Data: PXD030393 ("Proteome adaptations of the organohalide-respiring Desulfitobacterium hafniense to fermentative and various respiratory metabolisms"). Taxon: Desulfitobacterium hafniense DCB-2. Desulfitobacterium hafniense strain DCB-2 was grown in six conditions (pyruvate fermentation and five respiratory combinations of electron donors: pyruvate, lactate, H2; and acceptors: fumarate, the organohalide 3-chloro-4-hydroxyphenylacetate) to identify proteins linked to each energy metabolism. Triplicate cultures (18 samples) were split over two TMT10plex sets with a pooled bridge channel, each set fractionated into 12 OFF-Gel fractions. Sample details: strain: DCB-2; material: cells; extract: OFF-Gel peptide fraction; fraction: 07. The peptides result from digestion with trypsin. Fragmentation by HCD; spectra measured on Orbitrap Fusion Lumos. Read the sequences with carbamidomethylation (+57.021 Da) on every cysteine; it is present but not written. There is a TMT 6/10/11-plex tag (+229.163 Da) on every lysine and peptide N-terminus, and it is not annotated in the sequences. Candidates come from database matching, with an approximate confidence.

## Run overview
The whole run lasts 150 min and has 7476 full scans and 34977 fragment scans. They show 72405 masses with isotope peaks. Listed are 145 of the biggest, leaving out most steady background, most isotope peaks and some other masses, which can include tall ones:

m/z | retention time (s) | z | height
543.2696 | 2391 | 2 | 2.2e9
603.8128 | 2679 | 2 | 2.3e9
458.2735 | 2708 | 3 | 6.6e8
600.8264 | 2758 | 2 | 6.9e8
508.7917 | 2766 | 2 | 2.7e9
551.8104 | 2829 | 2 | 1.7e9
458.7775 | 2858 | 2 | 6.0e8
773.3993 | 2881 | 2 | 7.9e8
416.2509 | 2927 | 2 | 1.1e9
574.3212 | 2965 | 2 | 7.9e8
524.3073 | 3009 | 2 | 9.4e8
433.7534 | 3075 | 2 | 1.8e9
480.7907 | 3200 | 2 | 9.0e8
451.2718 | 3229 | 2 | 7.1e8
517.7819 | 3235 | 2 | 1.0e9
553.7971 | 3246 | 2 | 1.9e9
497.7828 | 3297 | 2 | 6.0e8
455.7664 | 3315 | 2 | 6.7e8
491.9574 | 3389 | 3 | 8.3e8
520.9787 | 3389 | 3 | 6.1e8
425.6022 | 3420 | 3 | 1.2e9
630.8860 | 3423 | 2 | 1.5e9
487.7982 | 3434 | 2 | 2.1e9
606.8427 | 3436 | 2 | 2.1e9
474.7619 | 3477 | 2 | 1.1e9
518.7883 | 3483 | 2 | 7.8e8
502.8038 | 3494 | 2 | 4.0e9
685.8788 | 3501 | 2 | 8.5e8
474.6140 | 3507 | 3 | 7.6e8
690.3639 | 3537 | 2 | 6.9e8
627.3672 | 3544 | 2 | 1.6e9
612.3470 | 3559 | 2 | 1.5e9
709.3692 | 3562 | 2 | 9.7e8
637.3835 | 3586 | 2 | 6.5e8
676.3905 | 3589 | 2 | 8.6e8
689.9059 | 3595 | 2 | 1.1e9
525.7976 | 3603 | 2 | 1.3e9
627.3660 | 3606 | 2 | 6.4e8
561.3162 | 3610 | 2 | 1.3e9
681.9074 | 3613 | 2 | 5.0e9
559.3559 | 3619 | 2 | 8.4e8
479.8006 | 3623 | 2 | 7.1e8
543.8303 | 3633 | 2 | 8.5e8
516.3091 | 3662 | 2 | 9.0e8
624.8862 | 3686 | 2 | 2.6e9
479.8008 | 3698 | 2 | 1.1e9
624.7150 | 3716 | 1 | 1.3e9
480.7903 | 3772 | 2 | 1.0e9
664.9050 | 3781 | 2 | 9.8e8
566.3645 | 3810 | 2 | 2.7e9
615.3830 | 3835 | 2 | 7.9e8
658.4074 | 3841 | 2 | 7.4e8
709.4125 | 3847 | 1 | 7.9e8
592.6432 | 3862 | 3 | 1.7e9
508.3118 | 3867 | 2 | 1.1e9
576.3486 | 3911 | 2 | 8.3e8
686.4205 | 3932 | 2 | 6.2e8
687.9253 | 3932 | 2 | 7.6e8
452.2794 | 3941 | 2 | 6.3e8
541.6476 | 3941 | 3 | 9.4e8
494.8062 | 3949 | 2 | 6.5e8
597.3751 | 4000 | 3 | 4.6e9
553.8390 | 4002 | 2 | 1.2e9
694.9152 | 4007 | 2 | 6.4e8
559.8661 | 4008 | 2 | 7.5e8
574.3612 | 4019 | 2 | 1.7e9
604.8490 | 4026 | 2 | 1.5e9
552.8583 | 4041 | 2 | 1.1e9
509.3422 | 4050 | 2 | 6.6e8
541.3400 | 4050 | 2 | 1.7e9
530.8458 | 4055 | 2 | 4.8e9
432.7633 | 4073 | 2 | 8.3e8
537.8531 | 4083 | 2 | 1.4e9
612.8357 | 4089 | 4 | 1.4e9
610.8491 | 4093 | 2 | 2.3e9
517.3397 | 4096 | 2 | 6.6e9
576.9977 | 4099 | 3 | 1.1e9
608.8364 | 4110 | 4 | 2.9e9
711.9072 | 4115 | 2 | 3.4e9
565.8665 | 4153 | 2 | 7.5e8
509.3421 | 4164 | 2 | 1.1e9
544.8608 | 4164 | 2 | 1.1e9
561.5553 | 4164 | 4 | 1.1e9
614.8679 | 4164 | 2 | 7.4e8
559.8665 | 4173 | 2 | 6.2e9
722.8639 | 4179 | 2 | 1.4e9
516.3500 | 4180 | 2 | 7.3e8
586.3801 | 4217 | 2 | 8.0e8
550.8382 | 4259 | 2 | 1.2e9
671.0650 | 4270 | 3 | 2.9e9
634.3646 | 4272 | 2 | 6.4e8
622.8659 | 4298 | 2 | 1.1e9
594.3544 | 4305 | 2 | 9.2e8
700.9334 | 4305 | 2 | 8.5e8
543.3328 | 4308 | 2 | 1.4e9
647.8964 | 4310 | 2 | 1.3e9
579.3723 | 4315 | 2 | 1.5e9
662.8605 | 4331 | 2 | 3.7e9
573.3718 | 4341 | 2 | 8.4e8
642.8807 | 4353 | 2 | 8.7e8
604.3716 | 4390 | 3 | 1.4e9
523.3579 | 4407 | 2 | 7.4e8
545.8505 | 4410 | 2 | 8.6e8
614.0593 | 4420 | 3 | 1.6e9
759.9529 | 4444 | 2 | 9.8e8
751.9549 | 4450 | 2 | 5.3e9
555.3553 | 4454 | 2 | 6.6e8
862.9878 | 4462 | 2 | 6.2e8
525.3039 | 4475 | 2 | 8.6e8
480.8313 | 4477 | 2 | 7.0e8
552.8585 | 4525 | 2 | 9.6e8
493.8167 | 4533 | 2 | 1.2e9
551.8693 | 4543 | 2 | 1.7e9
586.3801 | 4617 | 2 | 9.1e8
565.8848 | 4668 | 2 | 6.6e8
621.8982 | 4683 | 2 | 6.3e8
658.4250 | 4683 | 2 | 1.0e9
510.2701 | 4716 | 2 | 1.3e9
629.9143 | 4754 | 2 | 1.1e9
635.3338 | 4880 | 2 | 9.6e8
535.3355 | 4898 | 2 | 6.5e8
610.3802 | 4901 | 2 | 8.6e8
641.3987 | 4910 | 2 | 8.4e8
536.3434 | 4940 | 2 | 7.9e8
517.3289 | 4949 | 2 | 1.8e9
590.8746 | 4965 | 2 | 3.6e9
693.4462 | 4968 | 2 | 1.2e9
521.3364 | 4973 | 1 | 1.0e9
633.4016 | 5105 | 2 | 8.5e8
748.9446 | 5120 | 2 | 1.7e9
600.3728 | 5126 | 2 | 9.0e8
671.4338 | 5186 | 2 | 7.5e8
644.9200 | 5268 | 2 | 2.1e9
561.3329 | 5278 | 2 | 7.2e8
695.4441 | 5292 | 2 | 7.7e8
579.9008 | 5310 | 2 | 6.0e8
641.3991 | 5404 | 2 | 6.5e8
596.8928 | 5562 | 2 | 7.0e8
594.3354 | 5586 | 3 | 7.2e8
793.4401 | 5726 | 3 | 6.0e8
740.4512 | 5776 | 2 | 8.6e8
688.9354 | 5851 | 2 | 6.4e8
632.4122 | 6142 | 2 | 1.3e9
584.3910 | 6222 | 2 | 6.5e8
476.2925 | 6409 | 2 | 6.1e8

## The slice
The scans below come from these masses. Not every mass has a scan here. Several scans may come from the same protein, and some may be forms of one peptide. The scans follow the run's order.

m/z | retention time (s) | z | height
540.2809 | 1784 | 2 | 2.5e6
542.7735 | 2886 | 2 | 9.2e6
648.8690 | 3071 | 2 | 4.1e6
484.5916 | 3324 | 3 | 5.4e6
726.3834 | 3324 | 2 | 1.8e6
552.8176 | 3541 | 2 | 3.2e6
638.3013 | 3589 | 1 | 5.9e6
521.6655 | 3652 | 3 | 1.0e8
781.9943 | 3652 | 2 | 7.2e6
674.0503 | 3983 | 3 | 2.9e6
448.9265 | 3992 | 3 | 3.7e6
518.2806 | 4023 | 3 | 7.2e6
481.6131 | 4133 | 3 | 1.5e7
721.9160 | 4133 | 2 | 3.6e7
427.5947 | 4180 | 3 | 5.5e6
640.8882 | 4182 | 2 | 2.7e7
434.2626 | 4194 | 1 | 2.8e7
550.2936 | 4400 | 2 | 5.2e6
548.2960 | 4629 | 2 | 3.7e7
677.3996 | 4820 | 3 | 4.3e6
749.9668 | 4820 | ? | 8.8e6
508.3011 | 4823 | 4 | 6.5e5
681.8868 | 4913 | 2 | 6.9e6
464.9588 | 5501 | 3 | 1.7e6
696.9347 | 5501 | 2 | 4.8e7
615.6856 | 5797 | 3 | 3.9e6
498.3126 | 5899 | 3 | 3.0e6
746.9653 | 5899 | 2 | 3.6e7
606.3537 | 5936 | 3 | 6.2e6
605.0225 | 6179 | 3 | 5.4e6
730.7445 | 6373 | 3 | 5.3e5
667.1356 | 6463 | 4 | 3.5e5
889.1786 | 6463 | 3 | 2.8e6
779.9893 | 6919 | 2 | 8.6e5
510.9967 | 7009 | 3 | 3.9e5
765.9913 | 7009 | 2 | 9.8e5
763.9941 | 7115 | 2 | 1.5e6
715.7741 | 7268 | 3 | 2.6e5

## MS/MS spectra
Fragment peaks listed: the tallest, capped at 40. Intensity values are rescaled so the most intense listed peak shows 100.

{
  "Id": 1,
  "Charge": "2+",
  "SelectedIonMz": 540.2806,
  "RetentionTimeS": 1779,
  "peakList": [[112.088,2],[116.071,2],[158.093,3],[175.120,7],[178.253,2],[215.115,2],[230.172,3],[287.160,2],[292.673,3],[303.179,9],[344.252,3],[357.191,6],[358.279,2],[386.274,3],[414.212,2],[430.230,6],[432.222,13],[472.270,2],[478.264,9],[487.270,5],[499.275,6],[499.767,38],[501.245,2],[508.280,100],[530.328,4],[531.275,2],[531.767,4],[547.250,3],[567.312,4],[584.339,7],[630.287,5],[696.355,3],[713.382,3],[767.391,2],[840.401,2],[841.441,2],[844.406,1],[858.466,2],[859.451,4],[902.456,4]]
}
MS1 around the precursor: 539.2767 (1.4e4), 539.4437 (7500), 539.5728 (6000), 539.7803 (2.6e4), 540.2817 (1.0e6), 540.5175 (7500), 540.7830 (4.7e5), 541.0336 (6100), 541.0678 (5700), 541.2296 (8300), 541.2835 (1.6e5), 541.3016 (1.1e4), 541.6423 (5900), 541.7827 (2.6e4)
Ions assigned:
y1 +R 175.120
y3 +AG 303.179
y4 +E 432.222
y5 +D 547.250
b1 +R 386.274
y1-NH3 158.093
y2-NH3 215.115
y4-H2O 414.212
y6-CH4SO 630.287
b3-CH4SO 584.339
b4-CH4SO 713.382
b6-CH4SO 841.441
a1 358.279
precursor-CH4SO++ 508.280
precursor-H2O++ 531.275
precursor-NH3++ 531.767
imm R-NH3 112.088
cleaved tag 230.172
Best match: RM(+15.99)DEAGR
How sure: 99%

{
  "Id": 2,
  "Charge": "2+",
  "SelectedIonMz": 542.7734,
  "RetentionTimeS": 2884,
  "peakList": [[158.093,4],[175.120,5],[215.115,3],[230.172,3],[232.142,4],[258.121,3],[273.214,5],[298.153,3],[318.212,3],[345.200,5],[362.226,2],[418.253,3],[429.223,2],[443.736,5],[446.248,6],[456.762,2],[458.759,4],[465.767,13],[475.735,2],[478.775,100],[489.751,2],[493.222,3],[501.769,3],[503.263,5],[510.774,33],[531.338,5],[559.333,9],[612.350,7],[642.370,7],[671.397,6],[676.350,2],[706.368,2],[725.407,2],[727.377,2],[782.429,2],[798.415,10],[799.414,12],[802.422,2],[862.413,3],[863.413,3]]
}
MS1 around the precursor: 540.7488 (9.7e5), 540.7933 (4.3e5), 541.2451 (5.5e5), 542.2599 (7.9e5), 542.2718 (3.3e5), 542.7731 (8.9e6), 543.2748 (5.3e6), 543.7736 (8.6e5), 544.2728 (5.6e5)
Ions assigned:
y1 +R 175.120
y2 +G 232.142
b1 +D 345.200
b2 +T 446.248
b3 +L 559.333
b4 +M(+15.99) 706.368
y1-NH3 158.093
y2-NH3 215.115
y6-CH4SO 676.350
b4-CH4SO 642.370
a2 418.253
a3 531.338
precursor-CH4SO++ 510.774
cleaved tag 230.172
Best match: DTLM(+15.99)M(+15.99)GR
How sure: 99%

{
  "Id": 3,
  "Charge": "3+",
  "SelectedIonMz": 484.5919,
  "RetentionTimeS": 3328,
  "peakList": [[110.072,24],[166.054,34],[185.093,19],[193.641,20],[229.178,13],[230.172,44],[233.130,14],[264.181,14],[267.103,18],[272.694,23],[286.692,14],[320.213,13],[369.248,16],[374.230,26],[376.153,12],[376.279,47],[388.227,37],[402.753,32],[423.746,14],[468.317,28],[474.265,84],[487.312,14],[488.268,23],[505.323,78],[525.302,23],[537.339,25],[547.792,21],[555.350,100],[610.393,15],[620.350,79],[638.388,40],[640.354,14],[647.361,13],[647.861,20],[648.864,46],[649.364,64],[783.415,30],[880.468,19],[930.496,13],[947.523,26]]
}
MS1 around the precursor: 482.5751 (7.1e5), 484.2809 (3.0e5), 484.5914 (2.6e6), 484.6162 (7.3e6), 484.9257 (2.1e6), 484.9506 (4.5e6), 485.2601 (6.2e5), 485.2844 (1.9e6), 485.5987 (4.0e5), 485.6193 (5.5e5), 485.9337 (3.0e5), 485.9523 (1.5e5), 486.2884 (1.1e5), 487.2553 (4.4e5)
Ions assigned:
y1 +M(+15.99) 166.054
y2 +T 267.103
b3 +THG 525.302
b4 +I 638.388
b5++ +H 388.227
b6++ +A 423.746
b7++ +E 488.268
a4 610.393
imm H 110.072
cleaved tag 230.172
Best match: THGIHAEPITM(+15.99)
How sure: 99%

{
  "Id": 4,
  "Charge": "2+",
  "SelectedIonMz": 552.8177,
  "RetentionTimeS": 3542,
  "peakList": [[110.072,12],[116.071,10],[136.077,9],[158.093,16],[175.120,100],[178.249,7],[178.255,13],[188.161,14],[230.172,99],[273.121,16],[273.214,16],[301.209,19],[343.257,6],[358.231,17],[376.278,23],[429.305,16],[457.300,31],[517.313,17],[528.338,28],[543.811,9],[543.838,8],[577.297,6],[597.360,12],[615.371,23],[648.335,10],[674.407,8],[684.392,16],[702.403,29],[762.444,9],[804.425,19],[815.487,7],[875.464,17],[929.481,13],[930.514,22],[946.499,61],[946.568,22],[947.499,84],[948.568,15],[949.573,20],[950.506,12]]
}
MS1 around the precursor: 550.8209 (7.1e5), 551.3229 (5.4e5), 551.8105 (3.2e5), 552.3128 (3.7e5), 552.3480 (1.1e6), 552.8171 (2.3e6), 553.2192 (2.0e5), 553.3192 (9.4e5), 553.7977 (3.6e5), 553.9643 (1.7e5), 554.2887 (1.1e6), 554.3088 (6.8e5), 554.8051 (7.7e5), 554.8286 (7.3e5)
Ions assigned:
y1 +R 175.120
y5 577.297
y6 +A 648.335
y8 +GV 804.425
b1 +A 301.209
b2 +G 358.231
b3 +V 457.300
b4 +A 528.338
b5 +S 615.371
b6 +S 702.403
b7 +L 815.487
b8 +D 930.514
y1-NH3 158.093
y2-NH3 273.121
b5-H2O 597.360
b6-H2O 684.392
a1 273.214
a3 429.305
a6 674.407
precursor-H2O++ 543.811
cleaved tag 230.172
Best match: AGVASSLDR
How sure: 99%

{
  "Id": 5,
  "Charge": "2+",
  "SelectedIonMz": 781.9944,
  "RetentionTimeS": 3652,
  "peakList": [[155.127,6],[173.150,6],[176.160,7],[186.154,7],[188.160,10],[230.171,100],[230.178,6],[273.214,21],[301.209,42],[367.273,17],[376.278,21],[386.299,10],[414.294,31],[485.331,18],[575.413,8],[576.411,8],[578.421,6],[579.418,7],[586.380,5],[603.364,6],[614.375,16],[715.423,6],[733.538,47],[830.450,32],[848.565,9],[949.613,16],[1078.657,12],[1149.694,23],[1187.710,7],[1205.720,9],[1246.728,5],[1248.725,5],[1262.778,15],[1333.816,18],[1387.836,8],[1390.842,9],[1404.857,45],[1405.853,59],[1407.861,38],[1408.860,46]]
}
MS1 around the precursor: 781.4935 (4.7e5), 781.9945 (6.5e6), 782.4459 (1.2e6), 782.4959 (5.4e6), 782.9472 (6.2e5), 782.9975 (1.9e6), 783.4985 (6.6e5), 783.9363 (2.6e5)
Ions assigned:
y1 +K 376.278
y2 +K 733.538
y3 +D 848.565
y4 +T 949.613
y5 +E 1078.657
y6 +A 1149.694
y7 +L 1262.778
b1 +A 301.209
b2 +L 414.294
b3 +A 485.331
b4 +E 614.375
b5 +T 715.423
b6 +D 830.450
b7 +K 1187.710
a1 273.214
a2 386.299
a4 586.380
cleaved tag 230.171
Best match: ALAETDKK
How sure: 99%

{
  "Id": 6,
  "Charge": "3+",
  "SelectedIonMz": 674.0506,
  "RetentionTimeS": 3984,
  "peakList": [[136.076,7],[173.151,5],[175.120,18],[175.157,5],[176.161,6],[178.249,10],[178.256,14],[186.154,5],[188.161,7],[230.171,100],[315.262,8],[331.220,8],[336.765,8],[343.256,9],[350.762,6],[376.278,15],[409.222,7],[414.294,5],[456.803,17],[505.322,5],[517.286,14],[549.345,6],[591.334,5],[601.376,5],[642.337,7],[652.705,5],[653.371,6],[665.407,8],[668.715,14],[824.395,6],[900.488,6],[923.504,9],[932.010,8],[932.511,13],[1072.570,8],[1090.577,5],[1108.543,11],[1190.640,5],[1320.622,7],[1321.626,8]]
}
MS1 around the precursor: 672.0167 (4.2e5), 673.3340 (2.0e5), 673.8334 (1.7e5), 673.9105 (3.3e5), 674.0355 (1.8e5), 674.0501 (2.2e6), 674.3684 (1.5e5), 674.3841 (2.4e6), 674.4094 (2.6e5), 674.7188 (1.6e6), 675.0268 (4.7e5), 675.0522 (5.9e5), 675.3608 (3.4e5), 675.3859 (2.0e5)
Ions assigned:
y1 +R 175.120
y3 +AY 409.222
y7 824.395
y10 +QGV 1108.543
y12 +PD 1320.622
b1 +I 343.256
b2++ +K 350.762
b4++ +PD 456.803
b6++ +QG 549.345
a1 315.262
imm Y 136.076
cleaved tag 230.171
y12 isotope 1321.626
Best match: IKPDQGVNTAEAYR
How sure: 99%

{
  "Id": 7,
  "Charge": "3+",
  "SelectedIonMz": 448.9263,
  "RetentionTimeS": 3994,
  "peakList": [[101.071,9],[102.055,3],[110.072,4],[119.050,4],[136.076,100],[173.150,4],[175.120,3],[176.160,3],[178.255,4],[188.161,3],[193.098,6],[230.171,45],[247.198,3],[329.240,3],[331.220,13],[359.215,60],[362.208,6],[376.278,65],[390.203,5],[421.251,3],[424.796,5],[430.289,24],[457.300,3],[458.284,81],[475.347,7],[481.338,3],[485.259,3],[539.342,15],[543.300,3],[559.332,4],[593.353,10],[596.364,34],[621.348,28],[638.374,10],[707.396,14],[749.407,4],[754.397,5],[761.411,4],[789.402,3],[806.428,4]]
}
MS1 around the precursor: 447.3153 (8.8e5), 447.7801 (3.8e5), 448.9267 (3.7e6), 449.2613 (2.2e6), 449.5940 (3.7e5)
Ions assigned:
y1 +K 376.278
y2 +Y 539.342
y3 +G 596.364
b1 +E 359.215
b2 +V 458.284
b3 +Y 621.348
b4 +Q 749.407
b5 +G 806.428
y4-NH3 707.396
b5-NH3 789.402
a1 331.220
a2 430.289
a3 593.353
imm Q 101.071
imm E 102.055
imm Y 136.076
cleaved tag 230.171
Best match: EVYQGYK
How sure: 99%

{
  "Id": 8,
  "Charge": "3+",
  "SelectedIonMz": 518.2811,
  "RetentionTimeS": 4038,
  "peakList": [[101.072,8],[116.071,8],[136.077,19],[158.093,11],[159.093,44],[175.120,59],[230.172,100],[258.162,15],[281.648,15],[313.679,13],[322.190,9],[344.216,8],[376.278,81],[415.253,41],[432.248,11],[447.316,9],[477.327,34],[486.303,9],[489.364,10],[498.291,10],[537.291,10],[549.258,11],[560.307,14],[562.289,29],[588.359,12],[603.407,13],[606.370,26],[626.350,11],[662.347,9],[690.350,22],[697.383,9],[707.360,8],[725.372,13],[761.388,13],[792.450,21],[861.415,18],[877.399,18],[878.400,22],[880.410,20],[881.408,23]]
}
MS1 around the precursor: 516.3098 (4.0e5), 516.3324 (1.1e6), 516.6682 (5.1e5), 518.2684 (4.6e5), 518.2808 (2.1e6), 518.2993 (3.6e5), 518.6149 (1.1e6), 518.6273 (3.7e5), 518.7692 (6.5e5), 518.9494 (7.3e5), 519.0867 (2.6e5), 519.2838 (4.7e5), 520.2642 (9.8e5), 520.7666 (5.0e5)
Ions assigned:
y1 +K 376.278
y2 +T 477.327
y3 +E 606.370
y4 +W 792.450
y5++ +A 432.248
b1 +N 344.216
b2 +A 415.253
b3 +M(+15.99) 562.289
b4 +Q 690.350
b5 +A 761.388
y3-H2O 588.359
b3-CH4SO 498.291
b4-CH4SO 626.350
b5-CH4SO 697.383
imm Q 101.072
imm W 159.093
cleaved tag 230.172
Best match: NAM(+15.99)QAWETK
How sure: 99%

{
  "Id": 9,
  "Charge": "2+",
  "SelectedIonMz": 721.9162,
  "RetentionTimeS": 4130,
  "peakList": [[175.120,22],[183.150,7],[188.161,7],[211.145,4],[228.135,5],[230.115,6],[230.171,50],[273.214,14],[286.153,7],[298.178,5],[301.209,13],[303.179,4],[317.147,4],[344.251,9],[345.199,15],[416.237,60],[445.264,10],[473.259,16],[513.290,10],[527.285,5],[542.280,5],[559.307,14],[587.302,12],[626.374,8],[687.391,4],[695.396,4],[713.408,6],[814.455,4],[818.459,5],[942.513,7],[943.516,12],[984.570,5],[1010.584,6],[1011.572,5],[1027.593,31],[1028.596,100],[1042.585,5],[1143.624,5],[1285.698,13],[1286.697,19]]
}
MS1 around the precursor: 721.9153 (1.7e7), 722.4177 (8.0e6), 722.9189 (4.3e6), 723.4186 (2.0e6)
Ions assigned:
y1 +R 175.120
y2 +Q 303.179
y9 1027.593
b1 +A 301.209
b2 +D 416.237
b3 +P 513.290
b4 +I 626.374
b5 +S 713.408
b6 +T 814.455
b7 +Q 942.513
y2-NH3 286.153
b5-H2O 695.396
a1 273.214
PIS internal 298.178
STQ internal 317.147
PISTQ internal 527.285
cleaved tag 230.171
Best match: ADPISTQVVQR
How sure: 99%

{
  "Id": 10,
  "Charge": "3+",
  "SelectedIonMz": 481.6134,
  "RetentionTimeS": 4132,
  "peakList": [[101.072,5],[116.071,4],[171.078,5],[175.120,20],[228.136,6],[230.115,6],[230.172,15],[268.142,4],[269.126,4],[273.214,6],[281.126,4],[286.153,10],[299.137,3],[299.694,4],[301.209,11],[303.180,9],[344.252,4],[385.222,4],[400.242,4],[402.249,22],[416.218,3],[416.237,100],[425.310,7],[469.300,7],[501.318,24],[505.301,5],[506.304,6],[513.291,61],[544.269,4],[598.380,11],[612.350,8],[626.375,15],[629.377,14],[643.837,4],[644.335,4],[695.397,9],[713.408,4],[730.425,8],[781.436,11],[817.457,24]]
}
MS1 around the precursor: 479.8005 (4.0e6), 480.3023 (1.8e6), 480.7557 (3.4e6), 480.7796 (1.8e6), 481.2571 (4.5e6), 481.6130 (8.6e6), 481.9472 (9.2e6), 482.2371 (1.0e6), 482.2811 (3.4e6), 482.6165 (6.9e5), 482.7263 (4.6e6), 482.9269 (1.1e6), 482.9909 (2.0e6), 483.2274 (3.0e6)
The same neutral mass as scan 9, in a different charge state and at about the same time. Recurring here: that scan's b1, b2, b3, b4, b5, y1 and y2.
Ions assigned:
y1 +R 175.120
y2 +Q 303.180
y3 +V 402.249
y4 +V 501.318
y5 +Q 629.377
y6 +T 730.425
y7 +S 817.457
b1 +A 301.209
b2 +D 416.237
b3 +P 513.291
b4 +I 626.375
b5 +S 713.408
y2-NH3 286.153
y3-NH3 385.222
y5-NH3 612.350
y9-H2O++ 505.301
b5-H2O 695.397
a1 273.214
a4 598.380
QV internal 228.136
TQ internal 230.115
STQV internal 416.218
imm Q 101.072
cleaved tag 230.172
Best match: ADPISTQVVQR
How sure: 99%

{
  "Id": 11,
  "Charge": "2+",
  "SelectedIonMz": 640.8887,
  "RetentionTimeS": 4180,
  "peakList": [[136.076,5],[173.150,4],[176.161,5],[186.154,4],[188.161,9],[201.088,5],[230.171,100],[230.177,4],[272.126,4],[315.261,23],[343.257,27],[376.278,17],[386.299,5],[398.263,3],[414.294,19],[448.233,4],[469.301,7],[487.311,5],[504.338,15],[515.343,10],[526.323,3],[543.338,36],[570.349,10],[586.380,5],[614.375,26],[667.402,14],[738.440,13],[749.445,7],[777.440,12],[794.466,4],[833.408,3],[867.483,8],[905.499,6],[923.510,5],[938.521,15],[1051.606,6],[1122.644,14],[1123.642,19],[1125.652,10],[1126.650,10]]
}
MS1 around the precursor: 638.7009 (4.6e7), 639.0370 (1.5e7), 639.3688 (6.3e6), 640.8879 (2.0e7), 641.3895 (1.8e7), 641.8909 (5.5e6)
Ions assigned:
y1 +K 376.278
y2 +Q 504.338
y3 +Y 667.402
y4 +A 738.440
y5 +E 867.483
y6 +A 938.521
b1 +L 343.257
b2 +A 414.294
b3 +E 543.338
b4 +A 614.375
b5 +Y 777.440
b6 +Q 905.499
y2-NH3 487.311
a1 315.261
a2 386.299
a3 515.343
a4 586.380
a5 749.445
AE internal 201.088
AEA internal 272.126
imm Y 136.076
cleaved tag 230.171
Best match: LAEAYQK
How sure: 99%

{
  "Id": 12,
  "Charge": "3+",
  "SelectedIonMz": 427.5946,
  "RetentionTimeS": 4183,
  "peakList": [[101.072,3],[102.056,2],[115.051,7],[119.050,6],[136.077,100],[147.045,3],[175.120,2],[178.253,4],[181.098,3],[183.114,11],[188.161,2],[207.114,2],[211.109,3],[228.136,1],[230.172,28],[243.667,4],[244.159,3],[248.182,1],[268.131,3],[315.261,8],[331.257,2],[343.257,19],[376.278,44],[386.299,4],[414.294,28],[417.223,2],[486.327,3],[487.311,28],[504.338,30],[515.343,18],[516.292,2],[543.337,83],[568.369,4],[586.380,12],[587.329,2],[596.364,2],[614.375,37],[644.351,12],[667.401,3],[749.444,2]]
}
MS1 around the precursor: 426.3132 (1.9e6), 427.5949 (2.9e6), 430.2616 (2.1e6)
The same neutral mass as scan 11, in a different charge state and at about the same time. Shared peaks include scan 11's b1, b2, b3, b4, y1, y2 and y3.
Ions assigned:
y1 +K 376.278
y2 +Q 504.338
y3 +Y 667.401
b1 +L 343.257
b2 +A 414.294
b3 +E 543.337
b4 +A 614.375
y2-H2O 486.327
y2-NH3 487.311
y2-NH3++ 244.159
b4-H2O 596.364
a1 315.261
a2 386.299
a3 515.343
a4 586.380
imm Q 101.072
imm E 102.056
imm Y 136.077
cleaved tag 230.172
Best match: LAEAYQK
How sure: 99%

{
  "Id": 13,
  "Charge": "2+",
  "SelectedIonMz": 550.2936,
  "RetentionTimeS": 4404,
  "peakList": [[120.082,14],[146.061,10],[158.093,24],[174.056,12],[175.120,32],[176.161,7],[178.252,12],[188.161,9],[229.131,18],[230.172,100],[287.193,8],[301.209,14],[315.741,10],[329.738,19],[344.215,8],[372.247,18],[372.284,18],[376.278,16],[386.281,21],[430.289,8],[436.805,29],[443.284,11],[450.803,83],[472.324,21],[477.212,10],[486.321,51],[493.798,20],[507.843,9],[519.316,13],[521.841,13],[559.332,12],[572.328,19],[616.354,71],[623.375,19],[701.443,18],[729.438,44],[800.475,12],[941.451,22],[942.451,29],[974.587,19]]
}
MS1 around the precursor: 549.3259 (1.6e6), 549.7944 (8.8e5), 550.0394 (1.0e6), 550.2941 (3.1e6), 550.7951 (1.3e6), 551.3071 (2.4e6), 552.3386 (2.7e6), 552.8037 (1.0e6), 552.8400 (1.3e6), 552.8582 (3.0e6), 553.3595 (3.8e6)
Ions assigned:
y1 +R 175.120
b1 +A 301.209
b2 +A 372.247
b3 +F 519.316
y1-NH3 158.093
y3-NH3 477.212
imm F 120.082
cleaved tag 230.172
Best match: AAFSW(+3.99)ER
How sure: 40%

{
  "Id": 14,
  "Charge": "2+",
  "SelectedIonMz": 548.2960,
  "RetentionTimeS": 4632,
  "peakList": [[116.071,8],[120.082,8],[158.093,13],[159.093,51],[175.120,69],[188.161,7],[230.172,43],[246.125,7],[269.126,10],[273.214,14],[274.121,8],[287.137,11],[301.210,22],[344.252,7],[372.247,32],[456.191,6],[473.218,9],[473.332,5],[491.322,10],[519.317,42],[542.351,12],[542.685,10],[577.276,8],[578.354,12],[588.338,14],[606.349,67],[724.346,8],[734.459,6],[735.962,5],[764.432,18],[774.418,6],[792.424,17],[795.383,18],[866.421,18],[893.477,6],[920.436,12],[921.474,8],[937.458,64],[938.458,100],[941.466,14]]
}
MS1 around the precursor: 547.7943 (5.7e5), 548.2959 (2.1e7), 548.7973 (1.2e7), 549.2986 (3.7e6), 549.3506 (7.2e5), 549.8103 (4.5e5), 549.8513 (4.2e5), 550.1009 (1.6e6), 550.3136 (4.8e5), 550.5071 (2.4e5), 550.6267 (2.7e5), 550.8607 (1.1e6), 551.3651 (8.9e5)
Ions assigned:
y1 +R 175.120
y4 +SWE 577.276
y5 +F 724.346
y6 +A 795.383
b1 +A 301.210
b2 +A 372.247
b3 +F 519.317
b4 +S 606.349
b5 +W 792.424
b6 +E 921.474
y1-NH3 158.093
y2-NH3 287.137
y3-NH3 473.218
b4-H2O 588.338
b5-H2O 774.418
a1 273.214
a2 344.252
a3 491.322
a4 578.354
a5 764.432
a6 893.477
SW-CO internal 246.125
SW internal 274.121
imm F 120.082
imm W 159.093
cleaved tag 230.172
Best match: AAFSWER
How sure: 99%

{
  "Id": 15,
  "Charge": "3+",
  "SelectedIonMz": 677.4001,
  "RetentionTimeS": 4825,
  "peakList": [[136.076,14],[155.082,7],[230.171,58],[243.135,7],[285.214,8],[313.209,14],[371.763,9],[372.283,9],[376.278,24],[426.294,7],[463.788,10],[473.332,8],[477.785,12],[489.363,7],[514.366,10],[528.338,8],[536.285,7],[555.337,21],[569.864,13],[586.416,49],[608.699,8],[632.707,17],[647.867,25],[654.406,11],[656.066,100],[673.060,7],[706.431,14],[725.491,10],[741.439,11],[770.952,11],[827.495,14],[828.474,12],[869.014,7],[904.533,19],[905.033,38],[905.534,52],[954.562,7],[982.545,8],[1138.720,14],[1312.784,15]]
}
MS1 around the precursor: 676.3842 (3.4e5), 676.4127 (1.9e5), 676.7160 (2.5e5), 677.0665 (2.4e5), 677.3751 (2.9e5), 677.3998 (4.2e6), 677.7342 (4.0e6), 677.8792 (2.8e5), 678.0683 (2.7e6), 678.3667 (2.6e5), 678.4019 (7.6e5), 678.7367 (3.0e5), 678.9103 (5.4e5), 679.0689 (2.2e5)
Ions assigned:
y1 +K 376.278
y2 +L 489.363
y3 +P 586.416
y4++ +R 371.763
y8 1138.720
y8++ 569.864
y10 +SS 1312.784
y11++ +V 706.431
y12++ +E 770.952
y13++ +L 827.495
y4-NH3 725.491
b2-CH4SO 426.294
b3-CH4SO 555.337
b4-CH4SO 654.406
b5-CH4SO 741.439
b6-CH4SO 828.474
b8-CH4SO 982.545
precursor-CH4SO+++ 656.066
cleaved tag 230.171
Best match: M(+15.99)LEVSSPGLERPLK
How sure: 99%

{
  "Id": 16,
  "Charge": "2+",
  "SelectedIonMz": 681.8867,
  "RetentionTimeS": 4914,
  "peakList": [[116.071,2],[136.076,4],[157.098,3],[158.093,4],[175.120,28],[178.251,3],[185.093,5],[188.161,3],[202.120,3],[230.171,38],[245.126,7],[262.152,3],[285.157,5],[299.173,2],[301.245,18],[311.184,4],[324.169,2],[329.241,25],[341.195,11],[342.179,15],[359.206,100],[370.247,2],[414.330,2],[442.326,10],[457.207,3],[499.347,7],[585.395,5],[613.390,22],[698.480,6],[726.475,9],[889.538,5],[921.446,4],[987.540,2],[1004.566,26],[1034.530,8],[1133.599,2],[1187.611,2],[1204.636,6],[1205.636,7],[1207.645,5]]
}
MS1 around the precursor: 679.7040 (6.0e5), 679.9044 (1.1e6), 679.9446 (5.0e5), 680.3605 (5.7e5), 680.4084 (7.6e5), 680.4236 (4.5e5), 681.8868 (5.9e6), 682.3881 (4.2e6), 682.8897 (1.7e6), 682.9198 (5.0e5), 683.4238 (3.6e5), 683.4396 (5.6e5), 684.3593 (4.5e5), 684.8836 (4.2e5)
Ions assigned:
y1 +R 175.120
y2 +S 262.152
y3 +P 359.206
y8 921.446
y9 +I 1034.530
b1 +V 329.241
b2 +I 442.326
b3 +G 499.347
b4 +N 613.390
b5 +I 726.475
b6 +Y 889.538
b7 +D 1004.566
y1-NH3 158.093
y2-NH3 245.126
y3-H2O 341.195
y3-NH3 342.179
y4-NH3 457.207
b7-NH3 987.540
a1 301.245
a2 414.330
a4 585.395
a5 698.480
PS-CO internal 157.098
PS internal 185.093
IGN internal 285.157
imm Y 136.076
cleaved tag 230.171
Best match: VIGNIYDPSR
How sure: 99%

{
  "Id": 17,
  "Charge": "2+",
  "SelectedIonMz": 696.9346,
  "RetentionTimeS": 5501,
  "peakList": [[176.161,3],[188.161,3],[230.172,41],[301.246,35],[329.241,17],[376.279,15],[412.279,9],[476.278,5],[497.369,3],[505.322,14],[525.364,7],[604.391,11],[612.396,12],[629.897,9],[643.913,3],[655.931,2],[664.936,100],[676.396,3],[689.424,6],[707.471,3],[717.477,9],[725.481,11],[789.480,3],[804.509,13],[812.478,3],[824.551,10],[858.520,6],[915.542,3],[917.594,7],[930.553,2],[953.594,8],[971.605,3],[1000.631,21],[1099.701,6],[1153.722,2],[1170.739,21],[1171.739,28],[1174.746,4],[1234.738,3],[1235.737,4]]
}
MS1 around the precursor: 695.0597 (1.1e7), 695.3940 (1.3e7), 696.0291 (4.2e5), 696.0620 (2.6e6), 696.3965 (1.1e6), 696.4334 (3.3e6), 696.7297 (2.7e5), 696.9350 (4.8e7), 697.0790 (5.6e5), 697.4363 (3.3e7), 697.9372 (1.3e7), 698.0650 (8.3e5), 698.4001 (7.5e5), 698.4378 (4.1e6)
Ions assigned:
y1 +K 376.279
y2 +E 505.322
y3 +V 604.391
y4 +L 717.477
y5 +S 804.509
y6 +L 917.594
b1 +V 329.241
b2 +M(+15.99) 476.278
b4 +LS 676.396
b5 +L 789.480
y7-CH4SO 1000.631
b2-CH4SO 412.279
b3-CH4SO 525.364
b4-CH4SO 612.396
b5-CH4SO 725.481
b6-CH4SO 824.551
b7-CH4SO 953.594
a1 301.246
precursor-CH4SO++ 664.936
cleaved tag 230.172
Best match: VM(+15.99)LSLVEK
How sure: 99%

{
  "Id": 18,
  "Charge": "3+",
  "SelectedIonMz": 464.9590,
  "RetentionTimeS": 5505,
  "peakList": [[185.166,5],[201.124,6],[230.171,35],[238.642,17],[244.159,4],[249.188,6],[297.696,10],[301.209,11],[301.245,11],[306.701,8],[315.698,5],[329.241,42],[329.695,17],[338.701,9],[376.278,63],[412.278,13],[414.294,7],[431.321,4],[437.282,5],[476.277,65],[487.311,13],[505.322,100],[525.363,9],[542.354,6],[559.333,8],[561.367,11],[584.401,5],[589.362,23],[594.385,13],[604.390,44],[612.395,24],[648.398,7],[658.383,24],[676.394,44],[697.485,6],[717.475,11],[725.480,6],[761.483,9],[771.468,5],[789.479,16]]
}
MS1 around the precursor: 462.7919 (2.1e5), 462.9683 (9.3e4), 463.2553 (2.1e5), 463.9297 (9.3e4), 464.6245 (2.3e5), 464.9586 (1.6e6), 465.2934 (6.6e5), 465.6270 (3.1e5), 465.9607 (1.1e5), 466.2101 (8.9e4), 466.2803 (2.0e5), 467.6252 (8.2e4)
Same neutral mass as scan 17, at another charge and at about the same time. Shared peaks include scan 17's b1, b2, b4, b5, y1, y2, y3 and y4.
Ions assigned:
y1 +K 376.278
y2 +E 505.322
y3 +V 604.390
y4 +L 717.475
b1 +V 329.241
b2 +M(+15.99) 476.277
b3 +L 589.362
b4 +S 676.394
b5 +L 789.479
y2-H2O 487.311
y2-H2O++ 244.159
b2-CH4SO 412.278
b3-CH4SO 525.363
b4-CH4SO 612.395
b4-H2O 658.383
b5-CH4SO 725.480
b5-H2O 771.468
a1 301.245
a3 561.367
a4 648.398
a5 761.483
LS internal 201.124
cleaved tag 230.171
Best match: VM(+15.99)LSLVEK
How sure: 99%

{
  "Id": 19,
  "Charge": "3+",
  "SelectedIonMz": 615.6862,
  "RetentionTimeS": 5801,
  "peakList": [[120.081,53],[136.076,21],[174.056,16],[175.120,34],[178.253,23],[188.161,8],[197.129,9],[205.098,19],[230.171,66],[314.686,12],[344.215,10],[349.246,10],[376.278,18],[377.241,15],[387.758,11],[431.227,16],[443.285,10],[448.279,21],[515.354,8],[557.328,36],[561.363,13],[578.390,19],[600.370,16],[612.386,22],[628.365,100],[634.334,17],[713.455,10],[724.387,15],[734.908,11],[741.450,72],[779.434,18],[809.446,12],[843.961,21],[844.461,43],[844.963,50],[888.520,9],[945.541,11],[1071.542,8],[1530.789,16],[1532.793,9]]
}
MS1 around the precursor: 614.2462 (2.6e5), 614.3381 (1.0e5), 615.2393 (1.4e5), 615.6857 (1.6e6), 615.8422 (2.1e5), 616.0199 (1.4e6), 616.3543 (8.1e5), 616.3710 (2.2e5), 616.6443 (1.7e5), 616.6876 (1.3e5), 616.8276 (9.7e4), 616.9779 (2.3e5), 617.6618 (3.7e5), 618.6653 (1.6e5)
Ions assigned:
y1 +R 175.120
y4++ +EIK 387.758
y9++ 734.908
b1 +F 377.241
b2 +A 448.279
b3 +L 561.363
b4 +W(+31.99) 779.434
b6 +YE 1071.542
y2-NH3 515.354
y7-NH3++ 634.334
a1 349.246
imm F 120.081
imm Y 136.076
cleaved tag 230.171
Best match: FALW(+31.99)YEEIKR
How sure: 90%

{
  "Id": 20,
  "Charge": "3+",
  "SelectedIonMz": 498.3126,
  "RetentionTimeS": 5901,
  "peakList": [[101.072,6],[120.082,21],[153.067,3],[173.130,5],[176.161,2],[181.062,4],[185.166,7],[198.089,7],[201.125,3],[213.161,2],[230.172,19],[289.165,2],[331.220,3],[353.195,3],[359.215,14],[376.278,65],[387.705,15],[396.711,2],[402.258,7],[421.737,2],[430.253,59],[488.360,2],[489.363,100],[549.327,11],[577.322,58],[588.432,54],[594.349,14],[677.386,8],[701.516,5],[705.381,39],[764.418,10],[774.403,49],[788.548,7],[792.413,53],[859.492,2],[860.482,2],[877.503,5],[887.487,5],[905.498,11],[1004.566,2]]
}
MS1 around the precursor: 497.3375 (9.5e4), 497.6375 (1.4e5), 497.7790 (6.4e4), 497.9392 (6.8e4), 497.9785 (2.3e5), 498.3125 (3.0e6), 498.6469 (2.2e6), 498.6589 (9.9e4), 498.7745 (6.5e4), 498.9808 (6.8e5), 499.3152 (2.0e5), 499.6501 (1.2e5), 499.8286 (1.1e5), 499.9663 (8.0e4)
Ions assigned:
y1 +K 376.278
y2 +L 489.363
y3 +V 588.432
y4 +L 701.516
y5 +S 788.548
b1 +E 359.215
b2 +A 430.253
b3 +F 577.322
b4 +Q 705.381
b5 +S 792.413
b6 +L 905.498
b7 +V 1004.566
b5-H2O 774.403
b6-H2O 887.487
a1 331.220
a2 402.258
a3 549.327
a4 677.386
a5 764.418
a6 877.503
SL-CO internal 173.130
LV-CO internal 185.166
SL internal 201.125
LV internal 213.161
imm Q 101.072
imm F 120.082
cleaved tag 230.172
Best match: EAFQSLVLK
How sure: 99%

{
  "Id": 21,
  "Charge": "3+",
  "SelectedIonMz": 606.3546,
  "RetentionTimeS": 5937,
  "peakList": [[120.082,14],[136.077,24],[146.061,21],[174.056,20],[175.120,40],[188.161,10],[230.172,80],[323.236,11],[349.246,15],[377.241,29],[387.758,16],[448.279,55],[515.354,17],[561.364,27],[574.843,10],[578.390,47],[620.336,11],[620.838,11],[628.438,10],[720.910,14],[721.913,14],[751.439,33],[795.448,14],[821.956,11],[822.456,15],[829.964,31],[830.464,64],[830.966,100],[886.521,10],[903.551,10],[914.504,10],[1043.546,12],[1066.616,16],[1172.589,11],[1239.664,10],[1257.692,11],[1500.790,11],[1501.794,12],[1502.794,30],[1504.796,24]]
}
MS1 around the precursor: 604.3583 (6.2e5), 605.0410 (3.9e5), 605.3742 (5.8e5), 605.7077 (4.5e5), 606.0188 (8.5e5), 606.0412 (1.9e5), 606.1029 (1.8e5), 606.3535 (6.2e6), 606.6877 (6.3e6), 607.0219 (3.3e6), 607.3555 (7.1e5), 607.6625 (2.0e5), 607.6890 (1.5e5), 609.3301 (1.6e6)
Relative to scan 19, the neutral mass is about 27.99 Da lighter. The peaks in common include that scan's b1, b2, b3, y1 and y4++. Moved by the same mass, divided by the ion's charge: that scan's b4 to 751.439, b6 to 1043.546, y9++ to 720.910.
Ions assigned:
y1 +R 175.120
y3++ +IK 323.236
y4++ +E 387.758
y5 +E 903.551
y6 +Y 1066.616
y9++ +ALW(+3.99) 720.910
b1 +F 377.241
b2 +A 448.279
b3 +L 561.364
b4 +W(+3.99) 751.439
b5 +Y 914.504
b6 +E 1043.546
b7 +E 1172.589
y2-NH3 515.354
y3-NH3 628.438
y5-NH3 886.521
y7-NH3 1239.664
y7-NH3++ 620.336
a1 349.246
imm F 120.082
imm Y 136.077
cleaved tag 230.172
y7-NH3++ isotope 620.838
Best match: FALW(+3.99)YEEIKR
How sure: 90%

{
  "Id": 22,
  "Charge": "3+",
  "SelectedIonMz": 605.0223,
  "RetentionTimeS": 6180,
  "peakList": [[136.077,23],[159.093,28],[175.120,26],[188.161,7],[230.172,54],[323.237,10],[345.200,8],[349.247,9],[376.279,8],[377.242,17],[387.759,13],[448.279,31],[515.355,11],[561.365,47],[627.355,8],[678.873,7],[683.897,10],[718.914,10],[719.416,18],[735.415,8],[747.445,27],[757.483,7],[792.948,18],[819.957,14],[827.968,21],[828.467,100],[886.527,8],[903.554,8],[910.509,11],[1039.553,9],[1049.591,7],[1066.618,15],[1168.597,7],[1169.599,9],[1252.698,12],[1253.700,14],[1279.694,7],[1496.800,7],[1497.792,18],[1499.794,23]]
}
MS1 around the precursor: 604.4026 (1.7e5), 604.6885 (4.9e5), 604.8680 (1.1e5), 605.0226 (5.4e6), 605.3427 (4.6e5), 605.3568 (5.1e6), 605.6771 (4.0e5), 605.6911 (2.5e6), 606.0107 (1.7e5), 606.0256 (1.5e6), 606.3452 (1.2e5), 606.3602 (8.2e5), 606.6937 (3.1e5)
Against scan 21, this peptide measures about 4.00 Da lighter. Shared peaks include that scan's b1, b2, b3, y1, y3++, y4++, y5 and y6. Moved by the same mass, divided by the ion's charge: scan 21's b4 to 747.445, b5 to 910.509, b6 to 1039.553, b7 to 1168.597, y9++ to 718.914.
Ions assigned:
y1 +R 175.120
y3++ +IK 323.237
y4++ +E 387.759
y5 +E 903.554
y6 +Y 1066.618
y7 +W 1252.698
y9++ +AL 718.914
b1 +F 377.242
b2 +A 448.279
b3 +L 561.365
b4 +W 747.445
b5 +Y 910.509
b6 +E 1039.553
b7 +E 1168.597
y2-NH3 515.355
y4-NH3 757.483
y5-NH3 886.527
y6-NH3 1049.591
a1 349.247
imm Y 136.077
imm W 159.093
cleaved tag 230.172
b7 isotope 1169.599
y7 isotope 1253.700
Best match: FALWYEEIKR
How sure: 99%

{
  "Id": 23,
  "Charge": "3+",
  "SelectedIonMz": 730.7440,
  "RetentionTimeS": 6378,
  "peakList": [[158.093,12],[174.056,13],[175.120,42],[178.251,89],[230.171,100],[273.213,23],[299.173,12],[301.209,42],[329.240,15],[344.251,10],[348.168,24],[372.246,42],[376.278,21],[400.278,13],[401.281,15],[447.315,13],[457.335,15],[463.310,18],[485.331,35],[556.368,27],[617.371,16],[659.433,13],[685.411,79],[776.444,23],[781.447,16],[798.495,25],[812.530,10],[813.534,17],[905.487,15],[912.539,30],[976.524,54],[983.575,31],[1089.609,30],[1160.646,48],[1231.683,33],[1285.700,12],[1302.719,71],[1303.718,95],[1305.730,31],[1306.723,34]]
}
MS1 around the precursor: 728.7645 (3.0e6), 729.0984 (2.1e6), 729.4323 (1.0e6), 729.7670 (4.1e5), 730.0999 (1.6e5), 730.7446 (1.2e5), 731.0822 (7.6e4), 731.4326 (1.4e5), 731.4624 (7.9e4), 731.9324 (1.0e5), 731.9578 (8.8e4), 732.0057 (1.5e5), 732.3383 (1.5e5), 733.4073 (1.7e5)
Ions assigned: none made
Best match: not identified

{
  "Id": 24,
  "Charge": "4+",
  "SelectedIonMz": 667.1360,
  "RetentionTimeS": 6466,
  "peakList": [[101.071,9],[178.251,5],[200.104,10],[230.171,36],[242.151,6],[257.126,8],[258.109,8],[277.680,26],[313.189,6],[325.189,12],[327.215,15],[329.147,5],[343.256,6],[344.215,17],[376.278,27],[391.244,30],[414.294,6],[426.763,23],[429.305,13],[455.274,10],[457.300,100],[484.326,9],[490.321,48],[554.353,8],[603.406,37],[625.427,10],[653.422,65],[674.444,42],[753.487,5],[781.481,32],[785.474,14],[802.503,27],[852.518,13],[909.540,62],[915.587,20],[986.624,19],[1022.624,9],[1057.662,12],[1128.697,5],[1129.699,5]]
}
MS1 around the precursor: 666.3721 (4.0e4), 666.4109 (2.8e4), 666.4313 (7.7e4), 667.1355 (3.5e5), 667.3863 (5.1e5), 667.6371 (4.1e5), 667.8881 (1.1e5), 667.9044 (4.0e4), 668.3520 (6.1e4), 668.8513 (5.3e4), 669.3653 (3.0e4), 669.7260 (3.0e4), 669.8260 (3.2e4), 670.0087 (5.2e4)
Ions assigned:
y1 +K 376.278
y2 +N 490.321
y3 +L 603.406
y4 +A 674.444
y5 +Q 802.503
y6 +L 915.587
y7 +A 986.624
y8 +A 1057.662
y9 +A 1128.697
b1 +N 344.215
b2 +I 457.300
b3 +P 554.353
b4 +V 653.422
b5 +Q 781.481
b6 +A 852.518
b7 +G 909.540
b8 +L 1022.624
y5-NH3 785.474
a2 429.305
a4 625.427
a5 753.487
QA internal 200.104
LQ internal 242.151
QAG internal 257.126
ADA internal 258.109
ALQ internal 313.189
PVQ internal 325.189
ADAA internal 329.147
imm Q 101.071
cleaved tag 230.171
y9 isotope 1129.699
Best match: NIPVQAGLGGGSADAAAALQALNK
How sure: 99%

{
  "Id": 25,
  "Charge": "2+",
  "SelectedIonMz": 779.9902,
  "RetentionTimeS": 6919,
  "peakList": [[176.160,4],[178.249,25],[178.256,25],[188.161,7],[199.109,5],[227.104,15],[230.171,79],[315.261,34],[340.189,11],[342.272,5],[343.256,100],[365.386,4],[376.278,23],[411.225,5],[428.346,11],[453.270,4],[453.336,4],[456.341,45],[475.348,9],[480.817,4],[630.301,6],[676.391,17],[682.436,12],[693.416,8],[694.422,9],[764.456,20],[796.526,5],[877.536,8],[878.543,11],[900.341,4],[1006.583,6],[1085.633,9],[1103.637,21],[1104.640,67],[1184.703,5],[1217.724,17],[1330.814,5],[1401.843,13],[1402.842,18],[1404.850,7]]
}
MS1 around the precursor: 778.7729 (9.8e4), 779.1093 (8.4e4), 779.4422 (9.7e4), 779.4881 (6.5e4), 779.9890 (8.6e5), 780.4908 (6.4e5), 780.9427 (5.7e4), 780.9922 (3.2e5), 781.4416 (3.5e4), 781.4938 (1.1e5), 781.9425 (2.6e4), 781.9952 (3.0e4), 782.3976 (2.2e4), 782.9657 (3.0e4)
Ions assigned:
y1 +K 376.278
y2 +V 475.348
y3 +W(+31.99) 693.416
y4 +A 764.456
y5 +I 877.536
y6 +E 1006.583
y7 +P 1103.637
b1 +L 343.256
b2 +L 456.341
b4 +PE 682.436
y3-NH3 676.391
y7-H2O 1085.633
a1 315.261
a2 428.346
PE-CO internal 199.109
PE internal 227.104
LPE internal 340.189
PEIA internal 411.225
LPEI internal 453.270
cleaved tag 230.171
Best match: LLPEIAW(+31.99)VK
How sure: 90%

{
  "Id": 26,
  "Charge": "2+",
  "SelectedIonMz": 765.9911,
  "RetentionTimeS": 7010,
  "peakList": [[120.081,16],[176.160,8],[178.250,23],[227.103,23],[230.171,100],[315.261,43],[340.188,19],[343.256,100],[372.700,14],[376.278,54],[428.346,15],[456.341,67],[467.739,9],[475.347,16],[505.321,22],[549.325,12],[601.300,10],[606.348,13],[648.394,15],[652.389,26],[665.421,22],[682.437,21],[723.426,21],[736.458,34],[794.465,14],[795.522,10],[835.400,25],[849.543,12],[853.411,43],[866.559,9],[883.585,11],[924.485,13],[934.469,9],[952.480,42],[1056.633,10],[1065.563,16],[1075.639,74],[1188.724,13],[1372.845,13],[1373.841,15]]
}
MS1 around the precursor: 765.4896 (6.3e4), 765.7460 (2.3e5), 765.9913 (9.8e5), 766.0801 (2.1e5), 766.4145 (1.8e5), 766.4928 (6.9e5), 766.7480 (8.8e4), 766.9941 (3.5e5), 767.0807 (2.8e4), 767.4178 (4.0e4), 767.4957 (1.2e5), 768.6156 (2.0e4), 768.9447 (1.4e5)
Relative to scan 25, this peptide measures about 28.00 Da lighter. The peaks in common include that scan's b1, b2, b4, y1 and y2. Moved by the same mass: scan 25's y3 to 665.421, y4 to 736.458, y5 to 849.543, y7 to 1075.639.
Ions assigned:
y1 +K 376.278
y2 +V 475.347
y3 +W(+3.99) 665.421
y4 +A 736.458
y5 +I 849.543
y7 +PE 1075.639
y8 +L 1188.724
b1 +L 343.256
b2 +L 456.341
b4 +PE 682.437
b5 +I 795.522
b6 +A 866.559
b7 +W(+3.99) 1056.633
y3-NH3 648.394
a1 315.261
a2 428.346
PE internal 227.103
LPE internal 340.188
PEIAW(+3.99) internal 601.300
cleaved tag 230.171
Best match: LLPEIAW(+3.99)VK
How sure: 90%

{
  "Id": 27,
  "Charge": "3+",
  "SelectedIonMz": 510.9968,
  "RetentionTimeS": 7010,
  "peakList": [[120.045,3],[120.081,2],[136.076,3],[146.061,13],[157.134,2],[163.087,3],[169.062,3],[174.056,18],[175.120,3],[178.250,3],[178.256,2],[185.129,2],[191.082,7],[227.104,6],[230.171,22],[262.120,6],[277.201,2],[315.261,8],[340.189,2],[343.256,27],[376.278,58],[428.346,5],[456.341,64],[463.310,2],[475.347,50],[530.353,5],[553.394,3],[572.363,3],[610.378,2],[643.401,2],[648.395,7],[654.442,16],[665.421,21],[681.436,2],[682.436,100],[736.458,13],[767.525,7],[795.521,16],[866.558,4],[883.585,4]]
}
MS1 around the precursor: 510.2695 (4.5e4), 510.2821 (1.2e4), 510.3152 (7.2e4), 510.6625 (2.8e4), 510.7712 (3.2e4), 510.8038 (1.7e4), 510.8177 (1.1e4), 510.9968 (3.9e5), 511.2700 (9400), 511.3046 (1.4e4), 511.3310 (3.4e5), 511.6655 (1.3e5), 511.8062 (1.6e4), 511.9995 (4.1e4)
The same neutral mass as scan 26, at another charge and at about the same time. Shared peaks include scan 26's b2, b4, b5, b6, y1, y2, y3 and y4.
Ions assigned:
y1 +K 376.278
y2 +V 475.347
y3 +W(+3.99) 665.421
y4 +A 736.458
b1 +L 343.256
b2 +L 456.341
b3 +P 553.394
b4 +E 682.436
b5 +I 795.521
b6 +A 866.558
y3-NH3 648.395
a1 315.261
a2 428.346
a4 654.442
a5 767.525
IA-CO internal 157.134
IA internal 185.129
PE internal 227.104
AW(+3.99) internal 262.120
LPE internal 340.189
cleaved tag 230.171
Best match: LLPEIAW(+3.99)VK
How sure: 90%

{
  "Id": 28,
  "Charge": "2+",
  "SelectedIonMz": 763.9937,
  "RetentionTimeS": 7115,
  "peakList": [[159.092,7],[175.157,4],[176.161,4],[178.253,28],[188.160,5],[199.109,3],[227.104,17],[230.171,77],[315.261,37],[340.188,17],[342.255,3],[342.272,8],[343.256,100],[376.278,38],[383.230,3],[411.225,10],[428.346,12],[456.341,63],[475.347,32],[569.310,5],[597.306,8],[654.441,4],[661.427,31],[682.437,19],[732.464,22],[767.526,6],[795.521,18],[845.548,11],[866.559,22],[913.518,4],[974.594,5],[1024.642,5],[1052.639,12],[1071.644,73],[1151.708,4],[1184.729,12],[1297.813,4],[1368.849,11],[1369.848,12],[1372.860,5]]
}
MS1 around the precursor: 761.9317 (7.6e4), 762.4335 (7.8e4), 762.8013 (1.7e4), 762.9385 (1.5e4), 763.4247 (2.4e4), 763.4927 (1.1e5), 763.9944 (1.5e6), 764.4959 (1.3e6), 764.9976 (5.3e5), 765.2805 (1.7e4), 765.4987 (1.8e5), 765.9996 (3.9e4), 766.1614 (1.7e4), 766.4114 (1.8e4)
Relative to scan 26, this peptide measures about 3.99 Da lighter. The peaks in common include that scan's b1, b2, b4, b5, b6, y1 and y2. Shifted by that mass: that scan's b7 to 1052.639, y3 to 661.427, y4 to 732.464, y5 to 845.548, y7 to 1071.644.
Ions assigned:
y1 +K 376.278
y2 +V 475.347
y3 +W 661.427
y4 +A 732.464
y5 +I 845.548
y6 +E 974.594
y7 +P 1071.644
y8 +L 1184.729
b1 +L 343.256
b2 +L 456.341
b4 +PE 682.437
b5 +I 795.521
b6 +A 866.559
b7 +W 1052.639
b8 +V 1151.708
a1 315.261
a2 428.346
a4 654.441
a5 767.526
a7 1024.642
PE-CO internal 199.109
PE internal 227.104
LPE internal 340.188
PEIA internal 411.225
PEIAW internal 597.306
imm W 159.092
cleaved tag 230.171
Best match: LLPEIAWVK
How sure: 99%

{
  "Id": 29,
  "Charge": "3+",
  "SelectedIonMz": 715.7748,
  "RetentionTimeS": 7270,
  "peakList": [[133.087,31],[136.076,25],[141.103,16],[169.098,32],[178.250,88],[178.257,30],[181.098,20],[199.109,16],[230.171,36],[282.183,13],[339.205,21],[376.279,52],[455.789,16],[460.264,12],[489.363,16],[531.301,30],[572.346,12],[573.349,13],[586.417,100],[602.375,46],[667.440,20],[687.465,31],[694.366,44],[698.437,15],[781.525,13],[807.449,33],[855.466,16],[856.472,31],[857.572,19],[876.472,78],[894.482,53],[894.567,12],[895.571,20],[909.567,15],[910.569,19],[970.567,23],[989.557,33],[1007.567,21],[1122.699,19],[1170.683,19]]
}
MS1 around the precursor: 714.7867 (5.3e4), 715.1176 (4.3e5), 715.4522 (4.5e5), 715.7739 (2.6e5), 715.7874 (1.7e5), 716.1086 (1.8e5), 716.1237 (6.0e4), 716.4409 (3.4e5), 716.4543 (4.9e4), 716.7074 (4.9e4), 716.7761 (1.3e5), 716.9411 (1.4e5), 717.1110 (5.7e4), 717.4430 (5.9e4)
Ions assigned:
y1 +K 376.279
y2 +L 489.363
y3 +P 586.417
y4 +T 687.465
y6 +GL 857.572
b2 +TE 460.264
b3 +A 531.301
b4 +Y 694.366
b5 +L 807.449
b6 +S 894.482
b7 +I 1007.567
b6-H2O 876.472
b7-H2O 989.557
PA-CO internal 141.103
PA internal 169.098
TP-H2O internal 181.098
TP internal 199.109
IPA internal 282.183
PALG internal 339.205
imm Y 136.076
cleaved tag 230.171
Best match: TEAYLSIPALGLTPLK
How sure: 99%
Apparently also in the isolation window: LGPGLININIPPLPEK, charge 3, m/z 715.12; its peaks: y3 602.375, b5 667.440, b7 894.567, y6 909.567

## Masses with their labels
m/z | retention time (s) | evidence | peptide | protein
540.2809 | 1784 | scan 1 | RM(+15.99)DEAGR | Anaerobic ribonucleoside-triphosphate reductase (B8G1P5)
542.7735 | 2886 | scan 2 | DTLM(+15.99)M(+15.99)GR | Adenylosuccinate lyase (B8FP00)
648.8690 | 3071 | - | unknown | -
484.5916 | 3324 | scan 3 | THGIHAEPITM(+15.99) | Adenylosuccinate lyase (B8FP00)
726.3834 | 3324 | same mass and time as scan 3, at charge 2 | THGIHAEPITM(+15.99) | Adenylosuccinate lyase (B8FP00)
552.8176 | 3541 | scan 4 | AGVASSLDR | Adenylosuccinate lyase (B8FP00)
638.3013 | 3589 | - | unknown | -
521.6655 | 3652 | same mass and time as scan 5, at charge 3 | ALAETDKK | Anaerobic ribonucleoside-triphosphate reductase (B8G1P5)
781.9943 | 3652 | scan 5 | ALAETDKK | Anaerobic ribonucleoside-triphosphate reductase (B8G1P5)
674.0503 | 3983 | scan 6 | IKPDQGVNTAEAYR | ispE
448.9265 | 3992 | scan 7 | EVYQGYK | rimP
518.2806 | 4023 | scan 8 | NAM(+15.99)QAWETK | Adenylosuccinate lyase (B8FP00)
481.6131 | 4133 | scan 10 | ADPISTQVVQR | Adenylosuccinate lyase (B8FP00)
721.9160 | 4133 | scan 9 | ADPISTQVVQR | Adenylosuccinate lyase (B8FP00)
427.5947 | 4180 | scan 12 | LAEAYQK | accD
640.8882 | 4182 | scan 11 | LAEAYQK | accD
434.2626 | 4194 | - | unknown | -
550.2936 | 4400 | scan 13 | AAFSW(+3.99)ER (only a guess) | Adenylosuccinate lyase (B8FP00), if the peptide is right
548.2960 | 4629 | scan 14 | AAFSWER | Adenylosuccinate lyase (B8FP00)
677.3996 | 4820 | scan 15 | M(+15.99)LEVSSPGLERPLK | rimP
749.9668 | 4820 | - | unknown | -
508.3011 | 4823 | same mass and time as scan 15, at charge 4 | M(+15.99)LEVSSPGLERPLK | rimP
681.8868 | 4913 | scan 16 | VIGNIYDPSR | Anaerobic ribonucleoside-triphosphate reductase (B8G1P5)
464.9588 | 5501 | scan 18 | VM(+15.99)LSLVEK | Adenylosuccinate lyase (B8FP00)
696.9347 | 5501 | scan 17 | VM(+15.99)LSLVEK | Adenylosuccinate lyase (B8FP00)
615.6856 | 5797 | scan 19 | FALW(+31.99)YEEIKR | Adenylosuccinate lyase (B8FP00)
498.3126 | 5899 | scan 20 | EAFQSLVLK | Adenylosuccinate lyase (B8FP00)
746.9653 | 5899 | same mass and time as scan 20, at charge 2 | EAFQSLVLK | Adenylosuccinate lyase (B8FP00)
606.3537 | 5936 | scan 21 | FALW(+3.99)YEEIKR | Adenylosuccinate lyase (B8FP00)
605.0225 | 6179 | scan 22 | FALWYEEIKR | Adenylosuccinate lyase (B8FP00)
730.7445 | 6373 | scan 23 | unknown | -
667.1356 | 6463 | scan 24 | NIPVQAGLGGGSADAAAALQALNK | ispE
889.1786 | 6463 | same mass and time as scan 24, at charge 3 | NIPVQAGLGGGSADAAAALQALNK | ispE
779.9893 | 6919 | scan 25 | LLPEIAW(+31.99)VK | ispE
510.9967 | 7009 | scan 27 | LLPEIAW(+3.99)VK | ispE
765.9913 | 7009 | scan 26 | LLPEIAW(+3.99)VK | ispE
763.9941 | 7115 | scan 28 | LLPEIAWVK | ispE
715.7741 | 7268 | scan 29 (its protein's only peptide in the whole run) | TEAYLSIPALGLTPLK | SNO glutamine amidotransferase (B8FXX2) (rests on one peptide)

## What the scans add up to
- Scans 1, 5 and 16: 3 peptides of Anaerobic ribonucleoside-triphosphate reductase (Dhaf_0351, B8G1P5). These scans cover residues 326-333, 462-471 and 600-606 of its 789 residues.
- Scans 2, 3, 4, 8, 9, 10, 14, 17, 18, 19, 20, 21 and 22: 9 peptides of Adenylosuccinate lyase (Dhaf_1473, B8FP00). These scans cover residues 52-58, 133-150, 154-163, 206-216, 227-235, 357-364 and 378-395 of its 431 residues. Scan 13 may belong here too.
- Scans 6, 24, 25, 26, 27 and 28: 3 peptides of 4-diphosphocytidyl-2-C-methyl-D-erythritol kinase (ispE, B8FY51). These scans cover residues 91-114, 168-181 and 224-232 of its 290 residues.
- Scans 7 and 15: 2 peptides of Ribosome maturation factor RimP (rimP, B8FR10). These scans cover residues 75-88 and 107-113 of its 152 residues.